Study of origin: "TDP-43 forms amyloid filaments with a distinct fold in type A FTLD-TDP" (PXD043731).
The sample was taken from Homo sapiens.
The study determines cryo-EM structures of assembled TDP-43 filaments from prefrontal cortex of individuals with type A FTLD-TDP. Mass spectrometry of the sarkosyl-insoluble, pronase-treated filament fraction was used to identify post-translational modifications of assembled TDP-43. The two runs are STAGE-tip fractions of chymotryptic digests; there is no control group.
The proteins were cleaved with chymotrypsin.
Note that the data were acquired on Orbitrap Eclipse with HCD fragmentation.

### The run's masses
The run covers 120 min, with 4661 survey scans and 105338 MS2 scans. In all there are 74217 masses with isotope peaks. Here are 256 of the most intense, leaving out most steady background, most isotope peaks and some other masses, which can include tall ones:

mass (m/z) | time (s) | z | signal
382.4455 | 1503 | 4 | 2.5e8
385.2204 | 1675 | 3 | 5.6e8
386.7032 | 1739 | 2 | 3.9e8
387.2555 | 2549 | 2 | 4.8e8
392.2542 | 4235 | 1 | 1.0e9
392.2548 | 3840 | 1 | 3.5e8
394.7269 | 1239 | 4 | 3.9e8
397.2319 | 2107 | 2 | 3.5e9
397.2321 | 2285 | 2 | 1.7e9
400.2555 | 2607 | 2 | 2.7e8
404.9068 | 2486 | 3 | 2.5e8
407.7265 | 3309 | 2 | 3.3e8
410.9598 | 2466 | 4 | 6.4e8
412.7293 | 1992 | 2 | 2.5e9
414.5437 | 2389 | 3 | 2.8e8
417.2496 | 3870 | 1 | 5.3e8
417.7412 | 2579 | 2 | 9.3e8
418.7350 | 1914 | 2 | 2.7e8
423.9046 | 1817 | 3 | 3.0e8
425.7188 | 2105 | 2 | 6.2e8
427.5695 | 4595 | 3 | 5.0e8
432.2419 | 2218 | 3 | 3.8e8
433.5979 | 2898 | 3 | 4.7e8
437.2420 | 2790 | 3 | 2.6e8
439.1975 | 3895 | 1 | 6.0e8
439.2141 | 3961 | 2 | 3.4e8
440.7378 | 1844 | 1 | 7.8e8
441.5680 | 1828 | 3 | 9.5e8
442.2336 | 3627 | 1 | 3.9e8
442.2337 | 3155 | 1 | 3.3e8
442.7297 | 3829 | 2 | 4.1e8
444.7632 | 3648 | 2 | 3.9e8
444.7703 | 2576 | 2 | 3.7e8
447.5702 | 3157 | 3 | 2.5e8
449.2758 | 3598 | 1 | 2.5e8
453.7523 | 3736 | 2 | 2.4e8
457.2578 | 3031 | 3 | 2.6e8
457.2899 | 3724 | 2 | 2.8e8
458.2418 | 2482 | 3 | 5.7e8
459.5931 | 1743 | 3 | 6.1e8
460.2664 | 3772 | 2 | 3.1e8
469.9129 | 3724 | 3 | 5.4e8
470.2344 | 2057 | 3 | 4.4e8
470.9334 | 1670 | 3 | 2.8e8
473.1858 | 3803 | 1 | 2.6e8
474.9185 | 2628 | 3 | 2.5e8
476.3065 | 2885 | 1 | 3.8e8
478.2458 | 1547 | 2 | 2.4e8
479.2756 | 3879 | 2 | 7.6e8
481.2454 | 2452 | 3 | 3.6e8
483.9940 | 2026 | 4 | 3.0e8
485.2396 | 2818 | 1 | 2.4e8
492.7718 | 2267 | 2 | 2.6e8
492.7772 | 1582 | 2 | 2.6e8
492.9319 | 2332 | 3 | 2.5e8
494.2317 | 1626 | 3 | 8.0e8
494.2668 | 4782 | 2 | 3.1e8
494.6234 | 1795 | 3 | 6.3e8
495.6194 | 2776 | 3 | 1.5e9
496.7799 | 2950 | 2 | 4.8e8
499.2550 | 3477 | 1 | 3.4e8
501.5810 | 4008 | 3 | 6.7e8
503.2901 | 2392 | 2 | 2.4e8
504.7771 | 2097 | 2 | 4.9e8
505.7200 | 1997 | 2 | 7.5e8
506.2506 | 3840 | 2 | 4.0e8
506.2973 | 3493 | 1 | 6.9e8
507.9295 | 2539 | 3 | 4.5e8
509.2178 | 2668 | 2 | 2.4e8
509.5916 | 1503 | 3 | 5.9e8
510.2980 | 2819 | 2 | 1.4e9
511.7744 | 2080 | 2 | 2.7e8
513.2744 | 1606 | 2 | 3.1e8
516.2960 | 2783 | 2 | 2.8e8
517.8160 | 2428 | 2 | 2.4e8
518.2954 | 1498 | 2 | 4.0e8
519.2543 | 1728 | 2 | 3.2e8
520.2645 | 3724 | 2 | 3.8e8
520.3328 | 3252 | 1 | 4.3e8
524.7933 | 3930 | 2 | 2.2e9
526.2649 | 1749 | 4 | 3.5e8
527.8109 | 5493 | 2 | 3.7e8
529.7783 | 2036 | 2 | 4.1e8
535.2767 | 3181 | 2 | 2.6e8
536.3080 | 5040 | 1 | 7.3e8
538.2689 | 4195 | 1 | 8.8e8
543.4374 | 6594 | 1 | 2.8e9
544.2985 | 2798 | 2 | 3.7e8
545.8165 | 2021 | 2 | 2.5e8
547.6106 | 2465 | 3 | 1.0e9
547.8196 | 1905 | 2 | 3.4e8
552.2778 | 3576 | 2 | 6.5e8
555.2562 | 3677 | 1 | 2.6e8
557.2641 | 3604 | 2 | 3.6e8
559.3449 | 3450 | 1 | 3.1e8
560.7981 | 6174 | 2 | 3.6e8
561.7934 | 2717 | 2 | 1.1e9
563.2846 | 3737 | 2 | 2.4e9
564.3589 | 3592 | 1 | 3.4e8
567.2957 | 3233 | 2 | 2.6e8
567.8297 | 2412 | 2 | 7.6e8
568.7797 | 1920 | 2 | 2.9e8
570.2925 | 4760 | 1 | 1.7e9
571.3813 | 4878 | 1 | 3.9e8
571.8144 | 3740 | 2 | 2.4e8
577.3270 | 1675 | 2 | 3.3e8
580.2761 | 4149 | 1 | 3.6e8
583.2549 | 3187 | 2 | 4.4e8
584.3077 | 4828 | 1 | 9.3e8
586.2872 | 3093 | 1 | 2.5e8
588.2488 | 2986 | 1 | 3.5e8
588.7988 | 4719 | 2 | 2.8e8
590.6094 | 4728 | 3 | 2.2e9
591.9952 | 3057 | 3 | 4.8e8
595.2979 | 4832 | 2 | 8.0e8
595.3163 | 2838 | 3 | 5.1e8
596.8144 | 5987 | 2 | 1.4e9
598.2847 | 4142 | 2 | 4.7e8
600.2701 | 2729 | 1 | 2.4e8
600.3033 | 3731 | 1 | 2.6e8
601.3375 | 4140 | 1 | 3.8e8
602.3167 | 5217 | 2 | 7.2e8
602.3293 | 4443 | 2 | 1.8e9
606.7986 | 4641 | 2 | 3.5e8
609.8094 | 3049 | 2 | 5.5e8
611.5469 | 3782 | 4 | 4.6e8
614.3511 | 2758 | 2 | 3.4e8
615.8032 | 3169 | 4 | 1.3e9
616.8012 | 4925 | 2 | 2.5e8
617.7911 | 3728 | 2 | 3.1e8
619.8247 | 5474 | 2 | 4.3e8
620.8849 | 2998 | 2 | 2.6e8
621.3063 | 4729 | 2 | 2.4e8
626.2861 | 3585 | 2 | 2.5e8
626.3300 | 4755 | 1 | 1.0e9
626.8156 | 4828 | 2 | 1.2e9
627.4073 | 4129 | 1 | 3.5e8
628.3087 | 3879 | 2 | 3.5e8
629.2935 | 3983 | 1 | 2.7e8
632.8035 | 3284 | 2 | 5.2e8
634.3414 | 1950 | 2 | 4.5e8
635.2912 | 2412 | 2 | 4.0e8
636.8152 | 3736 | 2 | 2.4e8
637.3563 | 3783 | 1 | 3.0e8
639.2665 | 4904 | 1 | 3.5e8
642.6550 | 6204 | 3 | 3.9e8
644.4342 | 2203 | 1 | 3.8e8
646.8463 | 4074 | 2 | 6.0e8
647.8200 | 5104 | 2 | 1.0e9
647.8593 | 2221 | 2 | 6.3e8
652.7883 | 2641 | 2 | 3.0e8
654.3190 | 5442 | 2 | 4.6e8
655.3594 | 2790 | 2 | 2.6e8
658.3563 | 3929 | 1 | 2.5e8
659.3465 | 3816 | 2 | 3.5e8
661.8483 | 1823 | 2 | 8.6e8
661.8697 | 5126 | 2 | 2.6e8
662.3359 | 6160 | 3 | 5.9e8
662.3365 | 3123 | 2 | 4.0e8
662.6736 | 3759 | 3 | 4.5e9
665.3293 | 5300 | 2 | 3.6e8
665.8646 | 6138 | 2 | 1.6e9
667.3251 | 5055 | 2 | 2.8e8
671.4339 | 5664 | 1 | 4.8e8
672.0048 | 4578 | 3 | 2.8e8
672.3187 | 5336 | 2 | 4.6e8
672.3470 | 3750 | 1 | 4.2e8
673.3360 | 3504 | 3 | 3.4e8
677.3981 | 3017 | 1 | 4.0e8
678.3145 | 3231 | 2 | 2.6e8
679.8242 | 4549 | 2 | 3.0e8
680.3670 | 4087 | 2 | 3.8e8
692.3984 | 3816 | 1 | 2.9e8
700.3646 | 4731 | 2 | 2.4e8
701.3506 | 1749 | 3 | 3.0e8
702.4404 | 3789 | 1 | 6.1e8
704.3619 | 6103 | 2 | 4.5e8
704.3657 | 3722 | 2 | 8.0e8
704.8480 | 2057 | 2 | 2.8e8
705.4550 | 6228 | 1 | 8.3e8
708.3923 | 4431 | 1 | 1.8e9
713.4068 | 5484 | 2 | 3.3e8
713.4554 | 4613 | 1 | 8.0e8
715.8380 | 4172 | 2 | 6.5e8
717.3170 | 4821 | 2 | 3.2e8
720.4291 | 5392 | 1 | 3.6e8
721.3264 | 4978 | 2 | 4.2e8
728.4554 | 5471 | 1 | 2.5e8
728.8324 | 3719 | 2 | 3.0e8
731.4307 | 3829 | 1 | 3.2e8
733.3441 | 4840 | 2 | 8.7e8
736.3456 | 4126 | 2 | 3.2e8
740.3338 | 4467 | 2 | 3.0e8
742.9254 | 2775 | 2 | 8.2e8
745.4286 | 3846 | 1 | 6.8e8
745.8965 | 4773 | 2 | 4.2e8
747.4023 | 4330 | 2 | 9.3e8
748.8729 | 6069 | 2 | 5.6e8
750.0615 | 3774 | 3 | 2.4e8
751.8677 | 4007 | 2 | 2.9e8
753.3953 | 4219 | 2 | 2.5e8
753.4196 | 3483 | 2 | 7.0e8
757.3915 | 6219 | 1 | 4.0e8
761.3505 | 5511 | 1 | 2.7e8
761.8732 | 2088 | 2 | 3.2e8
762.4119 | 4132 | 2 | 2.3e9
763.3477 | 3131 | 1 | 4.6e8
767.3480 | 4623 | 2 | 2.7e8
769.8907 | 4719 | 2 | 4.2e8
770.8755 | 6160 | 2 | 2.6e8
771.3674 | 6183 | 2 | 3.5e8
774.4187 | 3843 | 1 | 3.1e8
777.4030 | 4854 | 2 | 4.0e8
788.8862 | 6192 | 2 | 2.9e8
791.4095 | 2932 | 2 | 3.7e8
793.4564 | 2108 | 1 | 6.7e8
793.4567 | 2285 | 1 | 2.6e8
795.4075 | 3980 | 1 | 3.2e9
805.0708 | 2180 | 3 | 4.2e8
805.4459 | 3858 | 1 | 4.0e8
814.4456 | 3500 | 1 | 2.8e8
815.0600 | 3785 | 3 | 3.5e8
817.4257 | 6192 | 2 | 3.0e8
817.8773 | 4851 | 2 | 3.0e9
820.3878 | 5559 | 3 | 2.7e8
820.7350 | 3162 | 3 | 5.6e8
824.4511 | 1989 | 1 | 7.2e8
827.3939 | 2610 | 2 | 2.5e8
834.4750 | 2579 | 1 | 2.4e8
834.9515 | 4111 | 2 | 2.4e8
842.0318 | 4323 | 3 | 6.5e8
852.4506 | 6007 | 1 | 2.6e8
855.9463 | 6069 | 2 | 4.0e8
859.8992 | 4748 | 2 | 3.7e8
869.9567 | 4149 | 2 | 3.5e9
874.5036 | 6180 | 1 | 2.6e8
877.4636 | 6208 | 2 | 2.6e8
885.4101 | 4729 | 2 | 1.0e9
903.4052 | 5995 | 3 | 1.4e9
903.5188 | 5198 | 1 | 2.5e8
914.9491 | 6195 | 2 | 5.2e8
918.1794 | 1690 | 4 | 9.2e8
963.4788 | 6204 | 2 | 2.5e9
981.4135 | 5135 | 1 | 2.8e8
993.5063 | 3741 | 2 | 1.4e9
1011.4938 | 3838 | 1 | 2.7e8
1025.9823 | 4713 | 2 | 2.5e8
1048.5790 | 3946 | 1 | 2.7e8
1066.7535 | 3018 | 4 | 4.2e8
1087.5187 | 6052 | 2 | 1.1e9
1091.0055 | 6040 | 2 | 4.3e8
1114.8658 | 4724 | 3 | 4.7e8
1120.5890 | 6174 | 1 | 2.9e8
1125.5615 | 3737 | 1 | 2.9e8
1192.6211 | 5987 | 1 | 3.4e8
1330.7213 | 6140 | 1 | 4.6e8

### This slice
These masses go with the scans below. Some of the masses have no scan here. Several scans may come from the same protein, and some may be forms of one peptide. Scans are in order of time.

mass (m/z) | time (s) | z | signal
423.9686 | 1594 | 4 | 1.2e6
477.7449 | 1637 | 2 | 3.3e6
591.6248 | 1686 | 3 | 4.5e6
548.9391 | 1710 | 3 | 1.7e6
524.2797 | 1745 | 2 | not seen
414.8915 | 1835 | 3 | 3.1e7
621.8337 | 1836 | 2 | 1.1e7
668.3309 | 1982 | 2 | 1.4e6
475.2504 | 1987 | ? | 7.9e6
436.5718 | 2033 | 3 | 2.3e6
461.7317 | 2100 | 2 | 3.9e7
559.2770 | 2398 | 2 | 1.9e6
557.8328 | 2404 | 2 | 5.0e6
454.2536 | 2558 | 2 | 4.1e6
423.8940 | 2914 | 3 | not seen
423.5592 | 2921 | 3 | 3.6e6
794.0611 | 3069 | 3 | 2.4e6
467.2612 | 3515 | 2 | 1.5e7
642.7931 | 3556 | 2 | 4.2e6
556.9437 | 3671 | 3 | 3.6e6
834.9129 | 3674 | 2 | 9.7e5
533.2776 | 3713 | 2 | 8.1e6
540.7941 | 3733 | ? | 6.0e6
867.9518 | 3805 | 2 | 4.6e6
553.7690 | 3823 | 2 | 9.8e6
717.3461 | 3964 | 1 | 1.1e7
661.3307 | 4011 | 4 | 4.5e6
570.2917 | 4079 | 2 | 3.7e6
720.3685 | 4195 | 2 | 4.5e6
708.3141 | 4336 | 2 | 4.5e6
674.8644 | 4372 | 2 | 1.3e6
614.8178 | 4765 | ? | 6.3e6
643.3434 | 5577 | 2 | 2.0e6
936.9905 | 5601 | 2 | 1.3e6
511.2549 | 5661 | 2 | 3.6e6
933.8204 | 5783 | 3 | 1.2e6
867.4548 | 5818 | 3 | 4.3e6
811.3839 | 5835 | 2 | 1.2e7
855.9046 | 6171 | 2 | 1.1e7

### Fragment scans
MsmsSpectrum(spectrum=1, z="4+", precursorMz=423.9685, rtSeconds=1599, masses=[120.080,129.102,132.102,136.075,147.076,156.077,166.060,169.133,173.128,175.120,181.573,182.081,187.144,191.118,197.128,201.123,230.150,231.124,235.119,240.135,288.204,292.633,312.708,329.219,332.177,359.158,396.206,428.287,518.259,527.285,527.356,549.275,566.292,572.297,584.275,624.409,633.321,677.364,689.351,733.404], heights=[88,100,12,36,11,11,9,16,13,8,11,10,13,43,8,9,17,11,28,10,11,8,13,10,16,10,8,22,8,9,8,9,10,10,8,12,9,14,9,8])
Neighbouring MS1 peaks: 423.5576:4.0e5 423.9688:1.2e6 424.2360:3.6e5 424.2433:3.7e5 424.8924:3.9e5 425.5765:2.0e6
Best hit: AFPPHHDTIKKEC[+57.0215]L
Posterior probability: 0.90
Source protein: Sarcosine dehydrogenase, mitochondrial (SARDH, Q9UL12)
Marked peaks:
132.102: y1+
549.275: y4+
677.364: y5+
572.297: y9++
689.351: y11++
191.118: a2+
120.080: immonium F

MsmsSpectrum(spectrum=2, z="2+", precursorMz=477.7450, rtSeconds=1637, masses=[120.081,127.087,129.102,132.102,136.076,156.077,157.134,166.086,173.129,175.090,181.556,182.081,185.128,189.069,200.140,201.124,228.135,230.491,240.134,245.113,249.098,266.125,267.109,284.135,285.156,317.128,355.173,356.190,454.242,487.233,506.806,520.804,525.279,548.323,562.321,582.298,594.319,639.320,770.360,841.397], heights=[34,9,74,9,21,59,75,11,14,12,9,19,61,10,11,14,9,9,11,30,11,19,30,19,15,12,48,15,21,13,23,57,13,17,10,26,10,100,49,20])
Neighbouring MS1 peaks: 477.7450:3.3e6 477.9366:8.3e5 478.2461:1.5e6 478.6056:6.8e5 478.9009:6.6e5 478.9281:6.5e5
Best hit: LAMGGAVAQH
Posterior probability: 0.99
Source protein: Sarcosine dehydrogenase, mitochondrial (SARDH, Q9UL12)
Marked peaks:
156.077: y1+
284.135: y2+
355.173: y3+
454.242: y4+
525.279: y5+
582.298: y6+
639.320: y7+
770.360: y8+
841.397: y9+
185.128: b2+
266.125: y2-H2O+
267.109: y2-NH3+
157.134: a2+
189.069: int(MG)
228.135: int(GAV)
285.156: int(GGAV)
317.128: int(AMGG)

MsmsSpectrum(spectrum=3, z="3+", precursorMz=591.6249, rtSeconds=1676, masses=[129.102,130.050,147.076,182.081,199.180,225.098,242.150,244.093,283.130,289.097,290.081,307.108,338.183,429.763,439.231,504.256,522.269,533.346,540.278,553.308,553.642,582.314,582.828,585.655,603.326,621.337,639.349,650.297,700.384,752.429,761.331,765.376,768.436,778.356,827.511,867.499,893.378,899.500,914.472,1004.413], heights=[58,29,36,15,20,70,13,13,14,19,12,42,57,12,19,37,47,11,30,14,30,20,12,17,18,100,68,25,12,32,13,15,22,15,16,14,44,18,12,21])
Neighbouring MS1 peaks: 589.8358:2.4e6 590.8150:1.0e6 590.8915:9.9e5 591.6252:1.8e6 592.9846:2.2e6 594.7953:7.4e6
Best hit: SHITTVLQDQKSQC[+57.0215]Q
Posterior probability: 0.99
Source protein: Sarcosine dehydrogenase, mitochondrial (SARDH, Q9UL12)
Marked peaks:
147.076: y1+
307.108: y2+
650.297: y5+
778.356: y6+
893.378: y7+
225.098: b2+
338.183: b3+
439.231: b4+
540.278: b5+
639.349: b6+
752.429: b7+
130.050: y1-NH3+
289.097: y2-H2O+
290.081: y2-NH3+
761.331: y6-NH3+
1004.413: y8-NH3+
522.269: b5-H2O+
621.337: b6-H2O+
242.150: int(LQ)
244.093: int(QD)

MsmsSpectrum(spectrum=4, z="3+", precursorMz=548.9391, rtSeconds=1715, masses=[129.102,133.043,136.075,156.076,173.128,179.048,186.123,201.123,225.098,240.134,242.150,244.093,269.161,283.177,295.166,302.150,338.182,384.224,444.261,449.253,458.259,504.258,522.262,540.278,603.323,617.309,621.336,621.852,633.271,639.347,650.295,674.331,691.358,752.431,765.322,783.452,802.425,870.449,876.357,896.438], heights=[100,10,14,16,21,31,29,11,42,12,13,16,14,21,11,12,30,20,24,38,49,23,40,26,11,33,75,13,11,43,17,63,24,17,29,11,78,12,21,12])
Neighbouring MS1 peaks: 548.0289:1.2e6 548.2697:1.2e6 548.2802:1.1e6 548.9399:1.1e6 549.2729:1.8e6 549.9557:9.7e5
Against scan 3, this peptide measures about 128.06 Da lighter. Recurring here: that scan's b2+, b3+, b5+, b6+ and b7+. Shifted by that mass: that scan's y2+ to 179.048 (y1+ here), y6+ to 650.295 (y5+ here), y7+ to 765.322 (y6+ here).
Best hit: SHITTVLQDQKSQC[+57.0215]
Posterior probability: 0.99
Source protein: Sarcosine dehydrogenase, mitochondrial (SARDH, Q9UL12)
Marked peaks:
179.048: y1+
650.295: y5+
765.322: y6+
225.098: b2+
338.182: b3+
540.278: b5+
639.347: b6+
752.431: b7+
633.271: y5-NH3+
876.357: y7-NH3+
522.262: b5-H2O+
621.336: b6-H2O+
133.043: immonium C(cam)

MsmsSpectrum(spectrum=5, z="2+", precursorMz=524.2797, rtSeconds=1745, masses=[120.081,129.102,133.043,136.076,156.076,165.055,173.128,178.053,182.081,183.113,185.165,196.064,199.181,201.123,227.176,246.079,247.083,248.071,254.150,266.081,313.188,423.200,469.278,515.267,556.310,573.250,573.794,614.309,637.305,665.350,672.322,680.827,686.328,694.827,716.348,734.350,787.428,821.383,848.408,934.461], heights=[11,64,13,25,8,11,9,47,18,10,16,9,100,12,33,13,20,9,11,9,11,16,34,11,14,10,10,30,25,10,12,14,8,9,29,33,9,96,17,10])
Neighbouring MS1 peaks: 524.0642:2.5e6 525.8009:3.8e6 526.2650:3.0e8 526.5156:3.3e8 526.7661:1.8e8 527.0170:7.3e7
Best hit: LISPKGVSC[+57.0215]S
Posterior probability: 0.99
Source protein: Beta-adducin (ADD2, P35612)
Marked peaks:
266.081: y2+
734.350: y7+
821.383: y8+
934.461: y9+
227.176: b2+
248.071: y2-H2O+
199.181: a2+
173.128: int(IS-CO)
183.113: int(IS-H2O)
201.123: int(IS)
313.188: int(SPK)
469.278: int(PKGVS)
133.043: immonium C(cam)

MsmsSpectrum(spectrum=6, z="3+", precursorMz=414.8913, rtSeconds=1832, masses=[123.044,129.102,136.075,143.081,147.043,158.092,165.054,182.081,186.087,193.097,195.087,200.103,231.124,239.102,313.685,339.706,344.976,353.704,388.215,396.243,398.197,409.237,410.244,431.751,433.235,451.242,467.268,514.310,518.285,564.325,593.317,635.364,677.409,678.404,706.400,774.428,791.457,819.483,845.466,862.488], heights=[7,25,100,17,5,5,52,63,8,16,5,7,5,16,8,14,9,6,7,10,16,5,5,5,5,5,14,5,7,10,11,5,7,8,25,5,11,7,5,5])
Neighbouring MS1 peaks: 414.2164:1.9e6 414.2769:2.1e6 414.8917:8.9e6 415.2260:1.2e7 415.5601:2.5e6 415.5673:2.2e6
Best hit: AAGAKHGLINAGY
Posterior probability: 0.99
Source protein: Sarcosine dehydrogenase, mitochondrial (SARDH, Q9UL12)
Marked peaks:
182.081: y1+
239.102: y2+
143.081: b2+
200.103: b3+
593.317: b7+
706.400: b8+
353.704: b8++
819.483: b9+
410.244: b9++
467.268: b10++
518.285: b6-H2O+
678.404: a8+
158.092: int(NA-CO)
186.087: int(NA)
195.087: int(HG)
136.075: immonium Y

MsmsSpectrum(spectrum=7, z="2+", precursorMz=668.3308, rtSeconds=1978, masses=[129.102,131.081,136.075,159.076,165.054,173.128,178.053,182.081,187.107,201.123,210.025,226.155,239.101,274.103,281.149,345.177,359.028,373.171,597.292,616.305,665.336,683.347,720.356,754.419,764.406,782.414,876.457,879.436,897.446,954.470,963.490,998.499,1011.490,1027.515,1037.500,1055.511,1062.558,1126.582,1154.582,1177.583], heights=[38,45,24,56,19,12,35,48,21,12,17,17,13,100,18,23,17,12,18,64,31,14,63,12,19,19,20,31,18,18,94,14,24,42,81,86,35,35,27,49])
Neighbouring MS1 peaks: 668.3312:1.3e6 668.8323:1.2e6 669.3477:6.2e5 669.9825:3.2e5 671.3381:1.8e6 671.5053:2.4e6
Best hit: SADVSRPPGSTVY
Posterior probability: 0.98
Source protein: Sarcosine dehydrogenase, mitochondrial (SARDH, Q9UL12)
Marked peaks:
182.081: y1+
281.149: y2+
720.356: y7+
876.457: y8+
963.490: y9+
1062.558: y10+
1177.583: y11+
159.076: b2+
274.103: b3+
373.171: b4+
616.305: b6+
954.470: b10+
1055.511: b11+
1154.582: b12+
1037.500: b11-H2O+
131.081: a2+
345.177: a4+
1027.515: a11+
1126.582: a12+
173.128: int(TV-CO)
187.107: int(VS)
201.123: int(TV)
136.075: immonium Y

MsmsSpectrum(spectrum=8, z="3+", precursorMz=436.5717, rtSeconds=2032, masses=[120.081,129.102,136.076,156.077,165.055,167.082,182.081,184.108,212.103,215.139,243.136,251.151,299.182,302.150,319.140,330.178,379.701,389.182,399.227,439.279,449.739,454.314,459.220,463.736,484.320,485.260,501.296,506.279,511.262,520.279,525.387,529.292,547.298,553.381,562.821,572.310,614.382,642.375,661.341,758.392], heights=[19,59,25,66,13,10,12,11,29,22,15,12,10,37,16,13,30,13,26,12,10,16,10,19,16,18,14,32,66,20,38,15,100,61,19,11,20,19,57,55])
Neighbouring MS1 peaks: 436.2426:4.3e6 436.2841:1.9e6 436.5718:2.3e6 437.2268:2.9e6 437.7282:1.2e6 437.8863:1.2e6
Best hit: AARPDVRC[+57.0215]IIH
Posterior probability: 0.99
Source protein: Beta-adducin (ADD2, P35612)
Marked peaks:
156.077: y1+
399.227: y6++
299.182: b3+
511.262: b5+
463.736: b8++
520.279: b9++
251.151: y2-H2O+

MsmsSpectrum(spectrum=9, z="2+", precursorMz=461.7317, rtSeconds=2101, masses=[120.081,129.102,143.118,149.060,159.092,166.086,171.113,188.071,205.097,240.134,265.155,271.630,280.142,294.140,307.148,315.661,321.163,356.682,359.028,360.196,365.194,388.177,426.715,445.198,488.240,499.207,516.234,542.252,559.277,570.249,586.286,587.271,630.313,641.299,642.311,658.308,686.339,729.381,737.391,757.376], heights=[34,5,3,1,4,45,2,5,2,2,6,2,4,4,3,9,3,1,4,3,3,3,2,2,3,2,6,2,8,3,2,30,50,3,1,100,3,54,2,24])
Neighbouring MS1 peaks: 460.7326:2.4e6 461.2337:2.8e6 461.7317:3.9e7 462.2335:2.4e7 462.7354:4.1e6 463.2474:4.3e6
Best hit: AC[+57.0215]RGAAAVF
Posterior probability: 0.99
Source protein: Sarcosine dehydrogenase, mitochondrial (SARDH, Q9UL12)
Marked peaks:
166.086: y1+
265.155: y2+
388.177: b3+
445.198: b4+
516.234: b5+
587.271: b6+
294.140: b6++
658.308: b7+
757.376: b8+
499.207: b5-NH3+
570.249: b6-NH3+
488.240: a5+
559.277: a6+
630.313: a7+
729.381: a8+
143.118: int(AV-CO)
171.113: int(AV)
120.081: immonium F

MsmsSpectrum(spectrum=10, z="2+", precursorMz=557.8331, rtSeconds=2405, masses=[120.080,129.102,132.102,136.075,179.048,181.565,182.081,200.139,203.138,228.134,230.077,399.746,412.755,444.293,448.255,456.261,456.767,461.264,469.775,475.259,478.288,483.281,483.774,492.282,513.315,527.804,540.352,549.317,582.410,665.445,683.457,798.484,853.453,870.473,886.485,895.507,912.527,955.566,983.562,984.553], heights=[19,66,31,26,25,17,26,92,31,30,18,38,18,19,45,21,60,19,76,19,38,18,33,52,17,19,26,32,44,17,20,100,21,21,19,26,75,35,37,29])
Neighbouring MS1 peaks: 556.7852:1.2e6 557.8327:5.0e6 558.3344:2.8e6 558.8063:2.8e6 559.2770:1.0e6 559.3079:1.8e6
Best hit: KRIALTDNAL
Posterior probability: 0.99
Source protein: Large ribosomal subunit protein uL30 (RPL7, P18124)
Marked peaks:
132.102: y1+
203.138: y2+
582.410: b5+
683.457: b6+
798.484: b7+
399.746: b7++
912.527: b8+
456.767: b8++
983.562: b9+
492.282: b9++
665.445: b6-H2O+
895.507: b8-NH3+
448.255: b8-NH3++
483.281: b9-H2O++
483.774: b9-NH3++
955.566: a9+
549.317: precursor-NH3++
230.077: int(DN)

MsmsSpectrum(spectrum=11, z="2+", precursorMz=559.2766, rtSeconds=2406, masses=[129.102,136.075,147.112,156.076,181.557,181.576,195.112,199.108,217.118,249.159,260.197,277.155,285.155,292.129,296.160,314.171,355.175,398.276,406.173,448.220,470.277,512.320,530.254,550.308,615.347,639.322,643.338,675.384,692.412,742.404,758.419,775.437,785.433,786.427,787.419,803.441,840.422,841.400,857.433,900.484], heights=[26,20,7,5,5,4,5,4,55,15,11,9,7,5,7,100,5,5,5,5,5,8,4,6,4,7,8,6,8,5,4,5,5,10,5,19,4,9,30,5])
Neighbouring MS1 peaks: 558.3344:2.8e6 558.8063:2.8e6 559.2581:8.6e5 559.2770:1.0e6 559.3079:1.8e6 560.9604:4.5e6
Compared with scan 2, the neutral mass is about 163.06 Da heavier. The peaks in common include that scan's y1+, y3+, y7+ and y9+.
Best hit: YLAMGGAVAQH
Posterior probability: 0.65
Source protein: Sarcosine dehydrogenase, mitochondrial (SARDH, Q9UL12), if the peptide is right
Marked peaks:
156.076: y1+
355.175: y3+
639.322: y7+
841.400: y9+
277.155: b2+
249.159: a2+
136.075: immonium Y

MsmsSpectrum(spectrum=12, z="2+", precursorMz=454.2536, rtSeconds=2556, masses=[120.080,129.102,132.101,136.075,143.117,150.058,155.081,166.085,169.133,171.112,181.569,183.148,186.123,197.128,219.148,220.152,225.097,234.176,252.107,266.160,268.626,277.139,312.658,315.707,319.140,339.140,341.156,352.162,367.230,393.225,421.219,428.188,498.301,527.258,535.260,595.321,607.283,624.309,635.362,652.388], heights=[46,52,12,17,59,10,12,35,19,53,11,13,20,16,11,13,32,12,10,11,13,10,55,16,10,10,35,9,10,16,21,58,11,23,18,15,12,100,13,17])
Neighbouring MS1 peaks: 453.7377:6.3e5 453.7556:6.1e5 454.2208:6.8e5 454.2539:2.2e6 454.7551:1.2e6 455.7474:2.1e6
Best hit: GLLPVSHNA
Posterior probability: 0.99
Source protein: Beta-adducin (ADD2, P35612)
Marked peaks:
341.156: y3+
428.188: y4+
527.258: y5+
624.309: y6+
312.658: y6++
171.112: b2+
607.283: y6-NH3+
143.117: a2+
169.133: int(PV-CO)
197.128: int(PV)
225.097: int(SH)
252.107: int(HN)
339.140: int(SHN)
421.219: int(PVSH)
535.260: int(PVSHN)

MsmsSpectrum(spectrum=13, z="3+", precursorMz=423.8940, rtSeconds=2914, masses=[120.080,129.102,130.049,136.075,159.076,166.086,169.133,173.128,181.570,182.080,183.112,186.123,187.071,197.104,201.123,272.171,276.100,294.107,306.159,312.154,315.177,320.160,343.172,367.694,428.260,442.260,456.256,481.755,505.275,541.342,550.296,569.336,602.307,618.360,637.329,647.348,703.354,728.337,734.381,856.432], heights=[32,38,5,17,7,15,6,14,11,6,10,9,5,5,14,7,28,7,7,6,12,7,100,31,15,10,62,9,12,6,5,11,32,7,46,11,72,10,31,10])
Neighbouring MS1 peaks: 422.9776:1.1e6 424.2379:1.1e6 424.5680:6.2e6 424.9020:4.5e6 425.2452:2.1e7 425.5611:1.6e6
Best hit: LGELKGRGEYF with an M+1 precursor
Posterior probability: 0.65
Source protein: Protein kinase C delta type (PRKCD, Q05655), if the peptide is right
Marked peaks:
166.086: y1+
728.337: y6+
856.432: y7+
541.342: b5+
120.080: immonium F
136.075: immonium Y

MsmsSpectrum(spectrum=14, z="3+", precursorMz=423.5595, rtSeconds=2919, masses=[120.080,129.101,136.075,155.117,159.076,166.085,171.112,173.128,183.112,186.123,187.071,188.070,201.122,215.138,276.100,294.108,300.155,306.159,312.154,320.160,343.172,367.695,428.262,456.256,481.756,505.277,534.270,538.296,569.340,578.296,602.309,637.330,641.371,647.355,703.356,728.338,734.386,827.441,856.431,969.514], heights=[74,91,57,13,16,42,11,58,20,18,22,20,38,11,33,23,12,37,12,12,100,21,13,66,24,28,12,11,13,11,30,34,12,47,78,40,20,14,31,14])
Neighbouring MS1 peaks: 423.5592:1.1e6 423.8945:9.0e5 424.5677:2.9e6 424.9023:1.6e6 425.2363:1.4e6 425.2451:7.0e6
Best hit: LGELKGRGEYF
Posterior probability: 0.99
Source protein: Protein kinase C delta type (PRKCD, Q05655)
Marked peaks:
166.085: y1+
728.338: y6+
856.431: y7+
969.514: y8+
578.296: y10++
171.112: b2+
300.155: b3+
343.172: int(RGE)
120.080: immonium F
136.075: immonium Y

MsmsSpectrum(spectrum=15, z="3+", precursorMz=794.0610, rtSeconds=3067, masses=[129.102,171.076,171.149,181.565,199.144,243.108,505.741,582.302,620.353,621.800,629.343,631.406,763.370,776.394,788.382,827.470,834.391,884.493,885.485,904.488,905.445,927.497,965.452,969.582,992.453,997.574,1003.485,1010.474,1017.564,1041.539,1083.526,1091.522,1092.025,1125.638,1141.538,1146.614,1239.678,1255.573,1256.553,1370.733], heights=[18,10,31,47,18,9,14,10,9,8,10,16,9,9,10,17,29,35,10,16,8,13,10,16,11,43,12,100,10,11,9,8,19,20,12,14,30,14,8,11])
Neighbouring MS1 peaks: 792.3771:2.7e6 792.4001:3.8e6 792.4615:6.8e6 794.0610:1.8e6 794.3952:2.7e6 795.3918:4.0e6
Best hit: VVTERIEGIQNMPNVRDHDAS
Posterior probability: 0.90
Source protein: Sarcosine dehydrogenase, mitochondrial (SARDH, Q9UL12)
Marked peaks:
1010.474: y9+
505.741: y9++
1255.573: y11+
1091.522: y19++
199.144: b2+
827.470: b7+
884.493: b8+
997.574: b9+
1125.638: b10+
1239.678: b11+
620.353: b11++
1370.733: b12+
992.453: y9-H2O+
171.149: a2+
969.582: a9+
788.382: precursor-NH3+++
582.302: int(PNVRD)
1092.025: y19++ 13C

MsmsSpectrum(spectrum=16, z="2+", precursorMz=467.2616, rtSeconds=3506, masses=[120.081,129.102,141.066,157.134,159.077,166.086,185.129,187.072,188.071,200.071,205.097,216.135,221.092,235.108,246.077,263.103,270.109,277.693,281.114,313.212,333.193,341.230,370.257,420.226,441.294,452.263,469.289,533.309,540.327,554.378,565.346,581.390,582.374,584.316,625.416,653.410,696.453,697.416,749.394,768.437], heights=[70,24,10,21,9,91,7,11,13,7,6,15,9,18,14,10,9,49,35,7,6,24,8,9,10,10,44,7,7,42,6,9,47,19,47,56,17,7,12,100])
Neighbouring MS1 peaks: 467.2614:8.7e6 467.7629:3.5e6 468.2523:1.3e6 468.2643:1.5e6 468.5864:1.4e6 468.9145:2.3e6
Best hit: ALRQIADF
Posterior probability: 0.99
Source protein: Beta-adducin (ADD2, P35612)
Marked peaks:
166.086: y1+
281.114: y2+
749.394: y6+
185.129: b2+
341.230: b3+
469.289: b4+
582.374: b5+
653.410: b6+
768.437: b7+
263.103: y2-H2O+
452.263: b4-NH3+
565.346: b5-NH3+
157.134: a2+
441.294: a4+
554.378: a5+
625.416: a6+
159.077: int(AD-CO)
187.072: int(AD)
120.081: immonium F

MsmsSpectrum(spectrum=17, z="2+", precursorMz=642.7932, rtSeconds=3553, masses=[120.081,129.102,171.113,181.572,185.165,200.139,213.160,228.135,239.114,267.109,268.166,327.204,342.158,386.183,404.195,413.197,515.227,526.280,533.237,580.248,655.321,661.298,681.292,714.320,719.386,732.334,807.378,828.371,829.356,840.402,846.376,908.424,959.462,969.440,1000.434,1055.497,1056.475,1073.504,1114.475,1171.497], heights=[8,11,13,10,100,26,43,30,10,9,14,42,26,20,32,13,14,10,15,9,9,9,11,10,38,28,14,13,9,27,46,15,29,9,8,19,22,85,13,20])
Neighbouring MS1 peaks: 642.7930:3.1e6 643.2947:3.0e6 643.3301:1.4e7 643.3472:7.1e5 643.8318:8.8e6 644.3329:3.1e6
Best hit: LGGGC[+57.0215]GQELAHW
Posterior probability: 0.99
Source protein: Sarcosine dehydrogenase, mitochondrial (SARDH, Q9UL12)
Marked peaks:
342.158: y2+
413.197: y3+
526.280: y4+
655.321: y5+
840.402: y7+
1000.434: y8+
1114.475: y10+
1171.497: y11+
171.113: b2+
228.135: b3+
200.139: a3+

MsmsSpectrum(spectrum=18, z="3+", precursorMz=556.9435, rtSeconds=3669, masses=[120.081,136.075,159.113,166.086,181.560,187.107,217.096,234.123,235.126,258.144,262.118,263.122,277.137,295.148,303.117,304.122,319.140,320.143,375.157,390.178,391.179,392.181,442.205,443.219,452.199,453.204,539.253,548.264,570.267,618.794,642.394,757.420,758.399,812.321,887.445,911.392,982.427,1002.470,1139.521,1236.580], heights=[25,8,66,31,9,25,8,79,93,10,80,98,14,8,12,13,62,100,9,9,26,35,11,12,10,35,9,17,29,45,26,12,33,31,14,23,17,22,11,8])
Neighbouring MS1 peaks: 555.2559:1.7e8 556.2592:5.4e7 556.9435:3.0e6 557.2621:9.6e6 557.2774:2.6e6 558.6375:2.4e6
Best hit: SVVFPHDEPLAGRNM
Posterior probability: 0.99
Source protein: Sarcosine dehydrogenase, mitochondrial (SARDH, Q9UL12)
Marked peaks:
548.264: y5+
758.399: y7+
887.445: y8+
1002.470: y9+
1139.521: y10+
570.267: y10++
1236.580: y11+
618.794: y11++
187.107: b2+
159.113: a2+
120.081: immonium F

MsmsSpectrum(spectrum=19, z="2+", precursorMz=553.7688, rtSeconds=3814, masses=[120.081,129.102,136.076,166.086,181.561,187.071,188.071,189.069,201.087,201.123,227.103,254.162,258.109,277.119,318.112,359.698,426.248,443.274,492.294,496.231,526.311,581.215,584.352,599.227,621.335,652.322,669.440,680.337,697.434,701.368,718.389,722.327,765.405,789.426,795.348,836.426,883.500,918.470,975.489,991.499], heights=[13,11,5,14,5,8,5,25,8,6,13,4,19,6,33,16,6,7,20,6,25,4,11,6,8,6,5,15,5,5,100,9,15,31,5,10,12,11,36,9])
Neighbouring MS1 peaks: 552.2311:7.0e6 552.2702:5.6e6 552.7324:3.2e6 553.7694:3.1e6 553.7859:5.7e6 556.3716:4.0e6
Best hit: MGEAPELRGF
Posterior probability: 0.99
Source protein: Sarcosine dehydrogenase, mitochondrial (SARDH, Q9UL12)
Marked peaks:
166.086: y1+
492.294: y4+
621.335: y5+
718.389: y6+
359.698: y6++
789.426: y7+
918.470: y8+
975.489: y9+
189.069: b2+
318.112: b3+
701.368: y6-NH3+
187.071: int(GE)
201.087: int(EA)
227.103: int(PE)
258.109: int(GEA)
120.081: immonium F
Probably co-isolated: VRLSQLEGVNVERY [z=3] - b5+ 584.352, y5+ 680.337, b6+ 697.434, y7+ 836.426, b8+ 883.500

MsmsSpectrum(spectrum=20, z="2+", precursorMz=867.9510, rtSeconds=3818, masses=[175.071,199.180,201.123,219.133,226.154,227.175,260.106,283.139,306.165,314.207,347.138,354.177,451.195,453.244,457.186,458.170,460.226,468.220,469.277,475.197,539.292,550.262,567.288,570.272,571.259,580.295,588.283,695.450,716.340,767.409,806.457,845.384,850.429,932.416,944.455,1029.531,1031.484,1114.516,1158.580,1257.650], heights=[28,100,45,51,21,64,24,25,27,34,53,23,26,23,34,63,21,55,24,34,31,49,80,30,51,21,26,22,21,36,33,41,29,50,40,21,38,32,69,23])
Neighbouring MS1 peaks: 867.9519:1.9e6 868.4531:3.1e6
Best hit: LISPKGVSC[+57.0215]SEVTASSL
Posterior probability: 0.99
Source protein: Beta-adducin (ADD2, P35612)
Marked peaks:
219.133: y2+
306.165: y3+
227.175: b2+
314.207: b3+
695.450: b7+
1029.531: b10+
1158.580: b11+
1257.650: b12+
201.123: y2-H2O+
199.180: a2+
347.138: int(VSC[+57.0215])
469.277: int(PKGVS)

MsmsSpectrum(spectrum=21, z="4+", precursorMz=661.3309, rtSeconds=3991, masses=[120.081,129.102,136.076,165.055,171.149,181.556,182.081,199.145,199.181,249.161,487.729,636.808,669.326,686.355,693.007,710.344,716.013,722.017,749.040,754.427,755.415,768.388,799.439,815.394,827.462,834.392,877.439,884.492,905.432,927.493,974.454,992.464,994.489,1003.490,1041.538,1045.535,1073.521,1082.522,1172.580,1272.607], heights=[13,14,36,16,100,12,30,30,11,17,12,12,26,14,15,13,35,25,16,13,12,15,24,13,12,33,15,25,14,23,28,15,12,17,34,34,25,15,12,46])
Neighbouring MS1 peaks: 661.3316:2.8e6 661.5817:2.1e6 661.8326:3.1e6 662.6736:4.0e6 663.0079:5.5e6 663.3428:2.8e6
Relative to scan 15, this peptide measures about 262.13 Da heavier. The peaks in common include scan 15's b2+, b7+ and b8+. Shifted by that mass, divided by the ion's charge: that scan's y9+ to 1272.607 (y11+ here), y9++ to 636.808 (y11++ here).
Best hit: VVTERIEGIQNMPNVRDHDASVY
Posterior probability: 0.60
Source protein: Sarcosine dehydrogenase, mitochondrial (SARDH, Q9UL12), if the peptide is right
Marked peaks:
182.081: y1+
1272.607: y11+
636.808: y11++
815.394: y21+++
199.145: b2+
827.462: b7+
884.492: b8+
1172.580: b21-H2O++
171.149: a2+
136.076: immonium Y

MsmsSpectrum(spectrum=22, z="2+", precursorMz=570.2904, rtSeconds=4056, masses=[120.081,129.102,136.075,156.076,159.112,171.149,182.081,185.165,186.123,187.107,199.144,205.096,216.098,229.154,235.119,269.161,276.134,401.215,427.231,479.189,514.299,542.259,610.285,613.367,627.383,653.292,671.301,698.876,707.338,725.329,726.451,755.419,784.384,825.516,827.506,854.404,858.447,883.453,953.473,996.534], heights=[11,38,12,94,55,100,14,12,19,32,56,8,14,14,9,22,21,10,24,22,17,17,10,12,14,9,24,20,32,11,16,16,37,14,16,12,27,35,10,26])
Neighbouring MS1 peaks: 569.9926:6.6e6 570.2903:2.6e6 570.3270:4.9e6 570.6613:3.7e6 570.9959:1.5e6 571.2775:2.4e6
Relative to scan 18, the neutral mass is about 529.24 Da lighter. Shared peaks include that scan's b2+. Moved by the same mass: that scan's y7+ to 229.154 (y2+ here), y10+ to 610.285 (y5+ here), y11+ to 707.338 (y6+ here).
Best hit: SVVFPHDEPL
Posterior probability: 0.99
Source protein: Sarcosine dehydrogenase, mitochondrial (SARDH, Q9UL12)
Marked peaks:
229.154: y2+
610.285: y5+
707.338: y6+
854.404: y7+
953.473: y8+
187.107: b2+
159.112: a2+
120.081: immonium F

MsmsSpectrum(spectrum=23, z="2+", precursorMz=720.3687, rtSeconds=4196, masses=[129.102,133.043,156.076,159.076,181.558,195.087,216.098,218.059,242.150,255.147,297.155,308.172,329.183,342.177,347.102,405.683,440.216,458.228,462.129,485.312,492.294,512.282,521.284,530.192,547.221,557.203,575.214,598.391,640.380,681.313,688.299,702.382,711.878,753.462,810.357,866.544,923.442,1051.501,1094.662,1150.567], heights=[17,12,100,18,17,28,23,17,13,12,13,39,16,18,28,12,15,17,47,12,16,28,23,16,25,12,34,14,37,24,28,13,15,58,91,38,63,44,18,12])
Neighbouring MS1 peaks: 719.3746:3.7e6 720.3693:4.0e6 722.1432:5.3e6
Best hit: HLQAAC[+57.0215]EIQVSAL
Posterior probability: 0.99
Source protein: Beta-adducin (ADD2, P35612)
Marked peaks:
521.284: b5+
681.313: b6+
810.357: b7+
405.683: b7++
923.442: b8+
1051.501: b9+
1150.567: b10+
133.043: immonium C(cam)

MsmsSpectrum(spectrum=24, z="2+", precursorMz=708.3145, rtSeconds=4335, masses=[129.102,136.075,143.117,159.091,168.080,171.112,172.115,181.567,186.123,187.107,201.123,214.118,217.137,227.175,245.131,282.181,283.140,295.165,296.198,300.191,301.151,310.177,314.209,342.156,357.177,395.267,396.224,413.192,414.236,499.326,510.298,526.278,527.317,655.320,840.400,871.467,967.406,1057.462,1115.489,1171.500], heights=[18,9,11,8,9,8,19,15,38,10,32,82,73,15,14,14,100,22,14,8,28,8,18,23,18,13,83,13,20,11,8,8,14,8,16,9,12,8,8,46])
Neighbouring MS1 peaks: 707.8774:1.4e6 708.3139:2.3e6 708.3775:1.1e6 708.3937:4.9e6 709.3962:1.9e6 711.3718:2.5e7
Against scan 17, the neutral mass is about 131.04 Da heavier. Recurring here: that scan's y2+, y3+, y4+, y5+, y7+ and y11+.
Best hit: MLGGGC[+57.0215]GQELAHW
Posterior probability: 0.99
Source protein: Sarcosine dehydrogenase, mitochondrial (SARDH, Q9UL12)
Marked peaks:
342.156: y2+
413.192: y3+
526.278: y4+
655.320: y5+
840.400: y7+
1057.462: y9+
1171.500: y11+
245.131: b2+
217.137: a2+
159.091: immonium W

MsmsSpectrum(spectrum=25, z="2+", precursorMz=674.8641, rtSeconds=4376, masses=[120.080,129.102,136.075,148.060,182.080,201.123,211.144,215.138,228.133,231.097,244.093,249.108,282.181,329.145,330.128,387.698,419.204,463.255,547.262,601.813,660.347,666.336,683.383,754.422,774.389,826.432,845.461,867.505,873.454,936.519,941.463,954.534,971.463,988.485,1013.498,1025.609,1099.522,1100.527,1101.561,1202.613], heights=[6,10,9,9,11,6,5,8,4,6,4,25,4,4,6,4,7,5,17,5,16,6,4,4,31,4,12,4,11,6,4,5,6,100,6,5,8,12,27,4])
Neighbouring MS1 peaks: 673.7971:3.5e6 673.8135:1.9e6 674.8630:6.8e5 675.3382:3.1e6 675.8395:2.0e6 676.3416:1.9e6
Best hit: LRLQGDALSVGGY
Posterior probability: 0.90
Source protein: Sarcosine dehydrogenase, mitochondrial (SARDH, Q9UL12)
Marked peaks:
182.080: y1+
666.336: y7+
683.383: b6+
754.422: b7+
867.505: b8+
954.534: b9+
936.519: b9-H2O+
136.075: immonium Y

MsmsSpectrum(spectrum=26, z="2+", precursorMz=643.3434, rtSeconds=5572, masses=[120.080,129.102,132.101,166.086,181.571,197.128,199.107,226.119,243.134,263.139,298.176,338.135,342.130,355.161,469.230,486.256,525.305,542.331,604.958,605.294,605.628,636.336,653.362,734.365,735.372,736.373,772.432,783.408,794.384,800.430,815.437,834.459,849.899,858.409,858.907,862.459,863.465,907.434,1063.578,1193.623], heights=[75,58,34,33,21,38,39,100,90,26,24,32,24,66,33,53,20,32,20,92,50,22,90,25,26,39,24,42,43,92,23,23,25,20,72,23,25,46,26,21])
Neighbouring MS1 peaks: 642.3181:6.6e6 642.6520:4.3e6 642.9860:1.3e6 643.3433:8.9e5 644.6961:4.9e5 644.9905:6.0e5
Best hit: TPVLNQFPQEL
Posterior probability: 0.99
Source protein: Protein unc-13 homolog B (UNC13B, O14795) (or a close relative)
Marked peaks:
132.101: y1+
486.256: y4+
199.107: b2+
298.176: b3+
525.305: b5+
653.362: b6+
800.430: b7+
243.134: y2-H2O+
469.230: y4-NH3+
636.336: b6-NH3+
783.408: b7-NH3+
772.432: a7+
355.161: int(PQE)
120.080: immonium F

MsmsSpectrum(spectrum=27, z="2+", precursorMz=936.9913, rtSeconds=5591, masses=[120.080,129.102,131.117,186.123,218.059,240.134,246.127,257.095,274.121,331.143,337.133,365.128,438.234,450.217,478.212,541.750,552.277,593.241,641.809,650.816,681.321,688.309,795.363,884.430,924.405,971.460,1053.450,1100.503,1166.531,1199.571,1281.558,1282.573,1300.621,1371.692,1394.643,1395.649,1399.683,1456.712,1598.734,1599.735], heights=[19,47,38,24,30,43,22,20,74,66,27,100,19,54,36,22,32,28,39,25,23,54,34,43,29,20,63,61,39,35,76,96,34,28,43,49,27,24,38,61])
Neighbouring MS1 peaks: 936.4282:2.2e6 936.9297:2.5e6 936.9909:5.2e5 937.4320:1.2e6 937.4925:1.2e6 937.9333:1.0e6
Best hit: MRAAEEPVSEVTVGVSVL
Posterior probability: 0.90
Source protein: Protein kinase C delta type (PRKCD, Q05655)
Marked peaks:
688.309: b6+
884.430: b8+
971.460: b9+
1100.503: b10+
1199.571: b11+
1300.621: b12+
650.816: b12++
1399.683: b13+
1456.712: b14+
541.750: b10-H2O++
641.809: b12-H2O++
1371.692: a13+

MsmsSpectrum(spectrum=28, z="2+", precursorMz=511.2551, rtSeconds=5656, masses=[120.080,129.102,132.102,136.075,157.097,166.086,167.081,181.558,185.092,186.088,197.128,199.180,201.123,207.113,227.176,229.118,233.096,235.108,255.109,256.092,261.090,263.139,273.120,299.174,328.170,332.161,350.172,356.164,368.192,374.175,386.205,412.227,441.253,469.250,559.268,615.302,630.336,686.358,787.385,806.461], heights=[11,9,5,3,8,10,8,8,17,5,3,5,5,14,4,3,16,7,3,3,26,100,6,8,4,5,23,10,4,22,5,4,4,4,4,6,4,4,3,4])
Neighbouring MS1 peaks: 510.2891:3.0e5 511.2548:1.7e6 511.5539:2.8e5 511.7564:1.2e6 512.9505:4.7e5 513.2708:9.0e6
Best hit: EMLIGQSPF
Posterior probability: 0.99
Source protein: Protein kinase C delta type (PRKCD, Q05655) (or a close relative)
Marked peaks:
166.086: y1+
263.139: y2+
350.172: y3+
261.090: b2+
374.175: b3+
332.161: y3-H2O+
356.164: b3-H2O+
469.250: b4-H2O+
233.096: a2+
157.097: int(SP-CO)
167.081: int(SP-H2O)
185.092: int(SP)
186.088: int(GQ)
199.180: int(LI-CO)
227.176: int(LI)
255.109: int(GQS-H2O)
273.120: int(GQS)
386.205: int(IGQS)
120.080: immonium F

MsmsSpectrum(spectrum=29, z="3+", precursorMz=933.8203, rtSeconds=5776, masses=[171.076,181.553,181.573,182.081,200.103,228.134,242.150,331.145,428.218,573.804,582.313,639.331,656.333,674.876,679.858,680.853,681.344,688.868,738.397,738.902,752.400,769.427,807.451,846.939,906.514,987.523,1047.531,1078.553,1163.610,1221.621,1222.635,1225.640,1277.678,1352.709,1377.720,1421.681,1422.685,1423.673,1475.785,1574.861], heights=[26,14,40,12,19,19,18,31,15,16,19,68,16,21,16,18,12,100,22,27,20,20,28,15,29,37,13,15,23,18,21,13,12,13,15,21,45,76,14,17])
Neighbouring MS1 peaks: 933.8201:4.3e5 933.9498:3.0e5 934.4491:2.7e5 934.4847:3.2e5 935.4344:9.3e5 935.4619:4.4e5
Best hit: AQGPSRPLPSTANVVVIGGGSLGC[+57.0215]QTLY
Posterior probability: 0.90
Source protein: Sarcosine dehydrogenase, mitochondrial (SARDH, Q9UL12)
Marked peaks:
182.081: y1+
200.103: b2+
807.451: b8+
1163.610: b12+
582.313: b12++
1277.678: b13+
639.331: b13++
688.868: b14++
1475.785: b15+
738.397: b15++
1574.861: b16+
573.804: b12-NH3++
679.858: b14-H2O++
228.134: int(IGG)
331.145: int(LGC[+57.0215])
738.902: b15++ 13C

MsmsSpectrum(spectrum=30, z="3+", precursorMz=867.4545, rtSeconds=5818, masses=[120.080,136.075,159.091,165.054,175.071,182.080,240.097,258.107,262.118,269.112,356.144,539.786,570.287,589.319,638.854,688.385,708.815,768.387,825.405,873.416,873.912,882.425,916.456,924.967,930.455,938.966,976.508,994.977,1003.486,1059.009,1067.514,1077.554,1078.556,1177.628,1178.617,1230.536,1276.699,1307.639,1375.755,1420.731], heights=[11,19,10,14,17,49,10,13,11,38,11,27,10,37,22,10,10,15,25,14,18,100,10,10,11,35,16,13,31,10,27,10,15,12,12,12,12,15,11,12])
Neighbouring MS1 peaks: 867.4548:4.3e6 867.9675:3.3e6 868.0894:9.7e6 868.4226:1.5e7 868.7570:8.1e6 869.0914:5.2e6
Against scan 29, this peptide measures about 199.10 Da lighter. The peaks in common include that scan's y1+. Moved by the same mass, divided by the ion's charge: scan 29's b13++ to 539.786 (b11++ here), b14++ to 589.319 (b12++ here), b15+ to 1276.699 (b13+ here), b15++ to 638.854 (b13++ here), b16+ to 1375.755 (b14+ here).
Best hit: GPSRPLPSTANVVVIGGGSLGC[+57.0215]QTLY
Posterior probability: 0.60
Source protein: Sarcosine dehydrogenase, mitochondrial (SARDH, Q9UL12), if the peptide is right
Marked peaks:
182.080: y1+
1078.556: b11+
539.786: b11++
1177.628: b12+
589.319: b12++
1276.699: b13+
638.854: b13++
1375.755: b14+
688.385: b14++
1307.639: y13-NH3+
570.287: int(PSTANV)
136.075: immonium Y

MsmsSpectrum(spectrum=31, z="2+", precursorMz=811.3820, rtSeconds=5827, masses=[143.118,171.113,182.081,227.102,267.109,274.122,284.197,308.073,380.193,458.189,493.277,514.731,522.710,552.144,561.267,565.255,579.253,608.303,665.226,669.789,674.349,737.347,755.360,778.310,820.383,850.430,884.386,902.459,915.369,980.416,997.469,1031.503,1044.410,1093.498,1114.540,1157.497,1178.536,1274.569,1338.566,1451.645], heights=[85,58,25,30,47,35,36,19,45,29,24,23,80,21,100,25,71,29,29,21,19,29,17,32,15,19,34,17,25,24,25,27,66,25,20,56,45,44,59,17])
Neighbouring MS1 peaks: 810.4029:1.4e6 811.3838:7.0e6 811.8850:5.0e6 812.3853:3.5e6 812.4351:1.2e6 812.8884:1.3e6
Best hit: GIIC[+57.0215]M[+15.9949]EDLIHEIY
Posterior probability: 0.99
Source protein: Large ribosomal subunit protein uL30 (RPL7, P18124)
Marked peaks:
182.081: y1+
561.267: y4+
674.349: y5+
902.459: y7+
1031.503: y8+
1178.536: y9+
1338.566: y10+
669.789: y10++
1451.645: y11+
171.113: b2+
284.197: b3+
1114.540: y9-CH4SO+
1274.569: y10-CH4SO+
143.118: a2+
380.193: int(IHE)
493.277: int(LIHE)
552.144: int(C[+57.0215]M[+15.9949]ED)

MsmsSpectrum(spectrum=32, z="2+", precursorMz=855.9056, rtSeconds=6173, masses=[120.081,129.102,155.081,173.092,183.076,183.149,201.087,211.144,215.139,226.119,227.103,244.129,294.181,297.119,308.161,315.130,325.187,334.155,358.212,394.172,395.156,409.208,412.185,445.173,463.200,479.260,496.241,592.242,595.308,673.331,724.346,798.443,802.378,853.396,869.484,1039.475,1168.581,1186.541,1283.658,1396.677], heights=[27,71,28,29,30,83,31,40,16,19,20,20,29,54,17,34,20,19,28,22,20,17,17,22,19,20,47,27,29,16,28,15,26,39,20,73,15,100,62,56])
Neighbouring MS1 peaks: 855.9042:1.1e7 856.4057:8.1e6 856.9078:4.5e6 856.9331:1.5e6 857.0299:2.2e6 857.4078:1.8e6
Best hit: EANPIFWEEVSDKF
Posterior probability: 0.99
Source protein: Sarcosine dehydrogenase, mitochondrial (SARDH, Q9UL12)
Marked peaks:
294.181: y2+
409.208: y3+
496.241: y4+
595.308: y5+
724.346: y6+
853.396: y7+
1039.475: y8+
1186.541: y9+
1396.677: y11+
201.087: b2+
315.130: b3+
412.185: b4+
183.076: b2-H2O+
297.119: b3-H2O+
394.172: b4-H2O+
395.156: b4-NH3+
173.092: a2+
183.149: int(PI-CO)
211.144: int(PI)
244.129: int(DK)
325.187: int(NPI)
334.155: int(FW)
358.212: int(PIF)
445.173: int(WEE)
463.200: int(FWE)
592.242: int(FWEE)
673.331: int(PIFWE)
802.378: int(PIFWEE)
120.081: immonium F

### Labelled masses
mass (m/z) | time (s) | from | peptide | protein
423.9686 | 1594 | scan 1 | AFPPHHDTIKKEC[+57.0215]L | SARDH
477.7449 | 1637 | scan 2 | LAMGGAVAQH | SARDH
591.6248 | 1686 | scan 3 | SHITTVLQDQKSQC[+57.0215]Q | SARDH
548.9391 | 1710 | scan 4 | SHITTVLQDQKSQC[+57.0215] | SARDH
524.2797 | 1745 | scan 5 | LISPKGVSC[+57.0215]S | ADD2
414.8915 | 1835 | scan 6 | AAGAKHGLINAGY | SARDH
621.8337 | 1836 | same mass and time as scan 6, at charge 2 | AAGAKHGLINAGY | SARDH
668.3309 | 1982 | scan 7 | SADVSRPPGSTVY | SARDH
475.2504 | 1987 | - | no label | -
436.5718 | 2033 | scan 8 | AARPDVRC[+57.0215]IIH | ADD2
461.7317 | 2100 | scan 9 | AC[+57.0215]RGAAAVF | SARDH
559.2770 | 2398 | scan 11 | YLAMGGAVAQH (uncertain) | SARDH, if the peptide is right
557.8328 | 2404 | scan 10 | KRIALTDNAL | RPL7
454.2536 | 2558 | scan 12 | GLLPVSHNA | ADD2
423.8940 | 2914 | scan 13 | LGELKGRGEYF with an M+1 precursor (uncertain) | PRKCD, if the peptide is right
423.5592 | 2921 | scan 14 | LGELKGRGEYF | PRKCD
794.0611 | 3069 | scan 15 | VVTERIEGIQNMPNVRDHDAS | SARDH
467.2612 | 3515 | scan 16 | ALRQIADF | ADD2
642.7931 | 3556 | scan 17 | LGGGC[+57.0215]GQELAHW | SARDH
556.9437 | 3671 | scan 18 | SVVFPHDEPLAGRNM | SARDH
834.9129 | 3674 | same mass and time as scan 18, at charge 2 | SVVFPHDEPLAGRNM | SARDH
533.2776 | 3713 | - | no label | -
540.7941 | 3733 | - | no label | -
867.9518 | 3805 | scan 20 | LISPKGVSC[+57.0215]SEVTASSL | ADD2
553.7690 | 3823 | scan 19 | MGEAPELRGF | SARDH
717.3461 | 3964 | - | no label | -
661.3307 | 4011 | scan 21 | VVTERIEGIQNMPNVRDHDASVY (uncertain) | SARDH, if the peptide is right
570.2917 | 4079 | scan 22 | SVVFPHDEPL | SARDH
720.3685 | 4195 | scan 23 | HLQAAC[+57.0215]EIQVSAL | ADD2
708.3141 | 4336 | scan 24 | MLGGGC[+57.0215]GQELAHW | SARDH
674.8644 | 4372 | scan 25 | LRLQGDALSVGGY | SARDH
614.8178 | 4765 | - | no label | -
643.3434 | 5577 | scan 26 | TPVLNQFPQEL | UNC13B (or a close relative)
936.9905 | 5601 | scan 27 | MRAAEEPVSEVTVGVSVL | PRKCD
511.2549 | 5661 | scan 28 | EMLIGQSPF | PRKCD (or a close relative)
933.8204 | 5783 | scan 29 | AQGPSRPLPSTANVVVIGGGSLGC[+57.0215]QTLY | SARDH
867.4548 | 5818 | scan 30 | GPSRPLPSTANVVVIGGGSLGC[+57.0215]QTLY (uncertain) | SARDH, if the peptide is right
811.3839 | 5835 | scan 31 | GIIC[+57.0215]M[+15.9949]EDLIHEIY | RPL7
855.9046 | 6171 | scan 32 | EANPIFWEEVSDKF | SARDH

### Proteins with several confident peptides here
- Scans 1, 2, 3, 4, 6, 7, 9, 15, 17, 18, 19, 22, 24, 25, 29 and 32: 16 peptides of Sarcosine dehydrogenase, mitochondrial (SARDH, Q9UL12). These scans cover residues 56-83, 296-316, 319-345, 394-403, 415-427, 469-483, 549-571, 595-607, 646-655, 658-672 and 753-765 of its 918 residues. Scans 11, 21 and 30 may belong here too.
- Scans 5, 8, 12, 16, 20 and 23: 6 peptides of Beta-adducin (ADD2, P35612). These scans cover residues 86-93, 169-185, 217-227, 242-250 and 308-320 of its 726 residues.
- Scans 10 and 31: 2 peptides of Large ribosomal subunit protein uL30 (RPL7, P18124). These scans cover residues 165-174 and 183-195 of its 248 residues.
- Scans 14, 27 and 28: 3 peptides of Protein kinase C delta type (PRKCD, Q05655). These scans cover residues 74-91, 365-375 and 540-548 of its 676 residues. 1 of the peptides could also come from a close relative. Scan 13 may belong here too.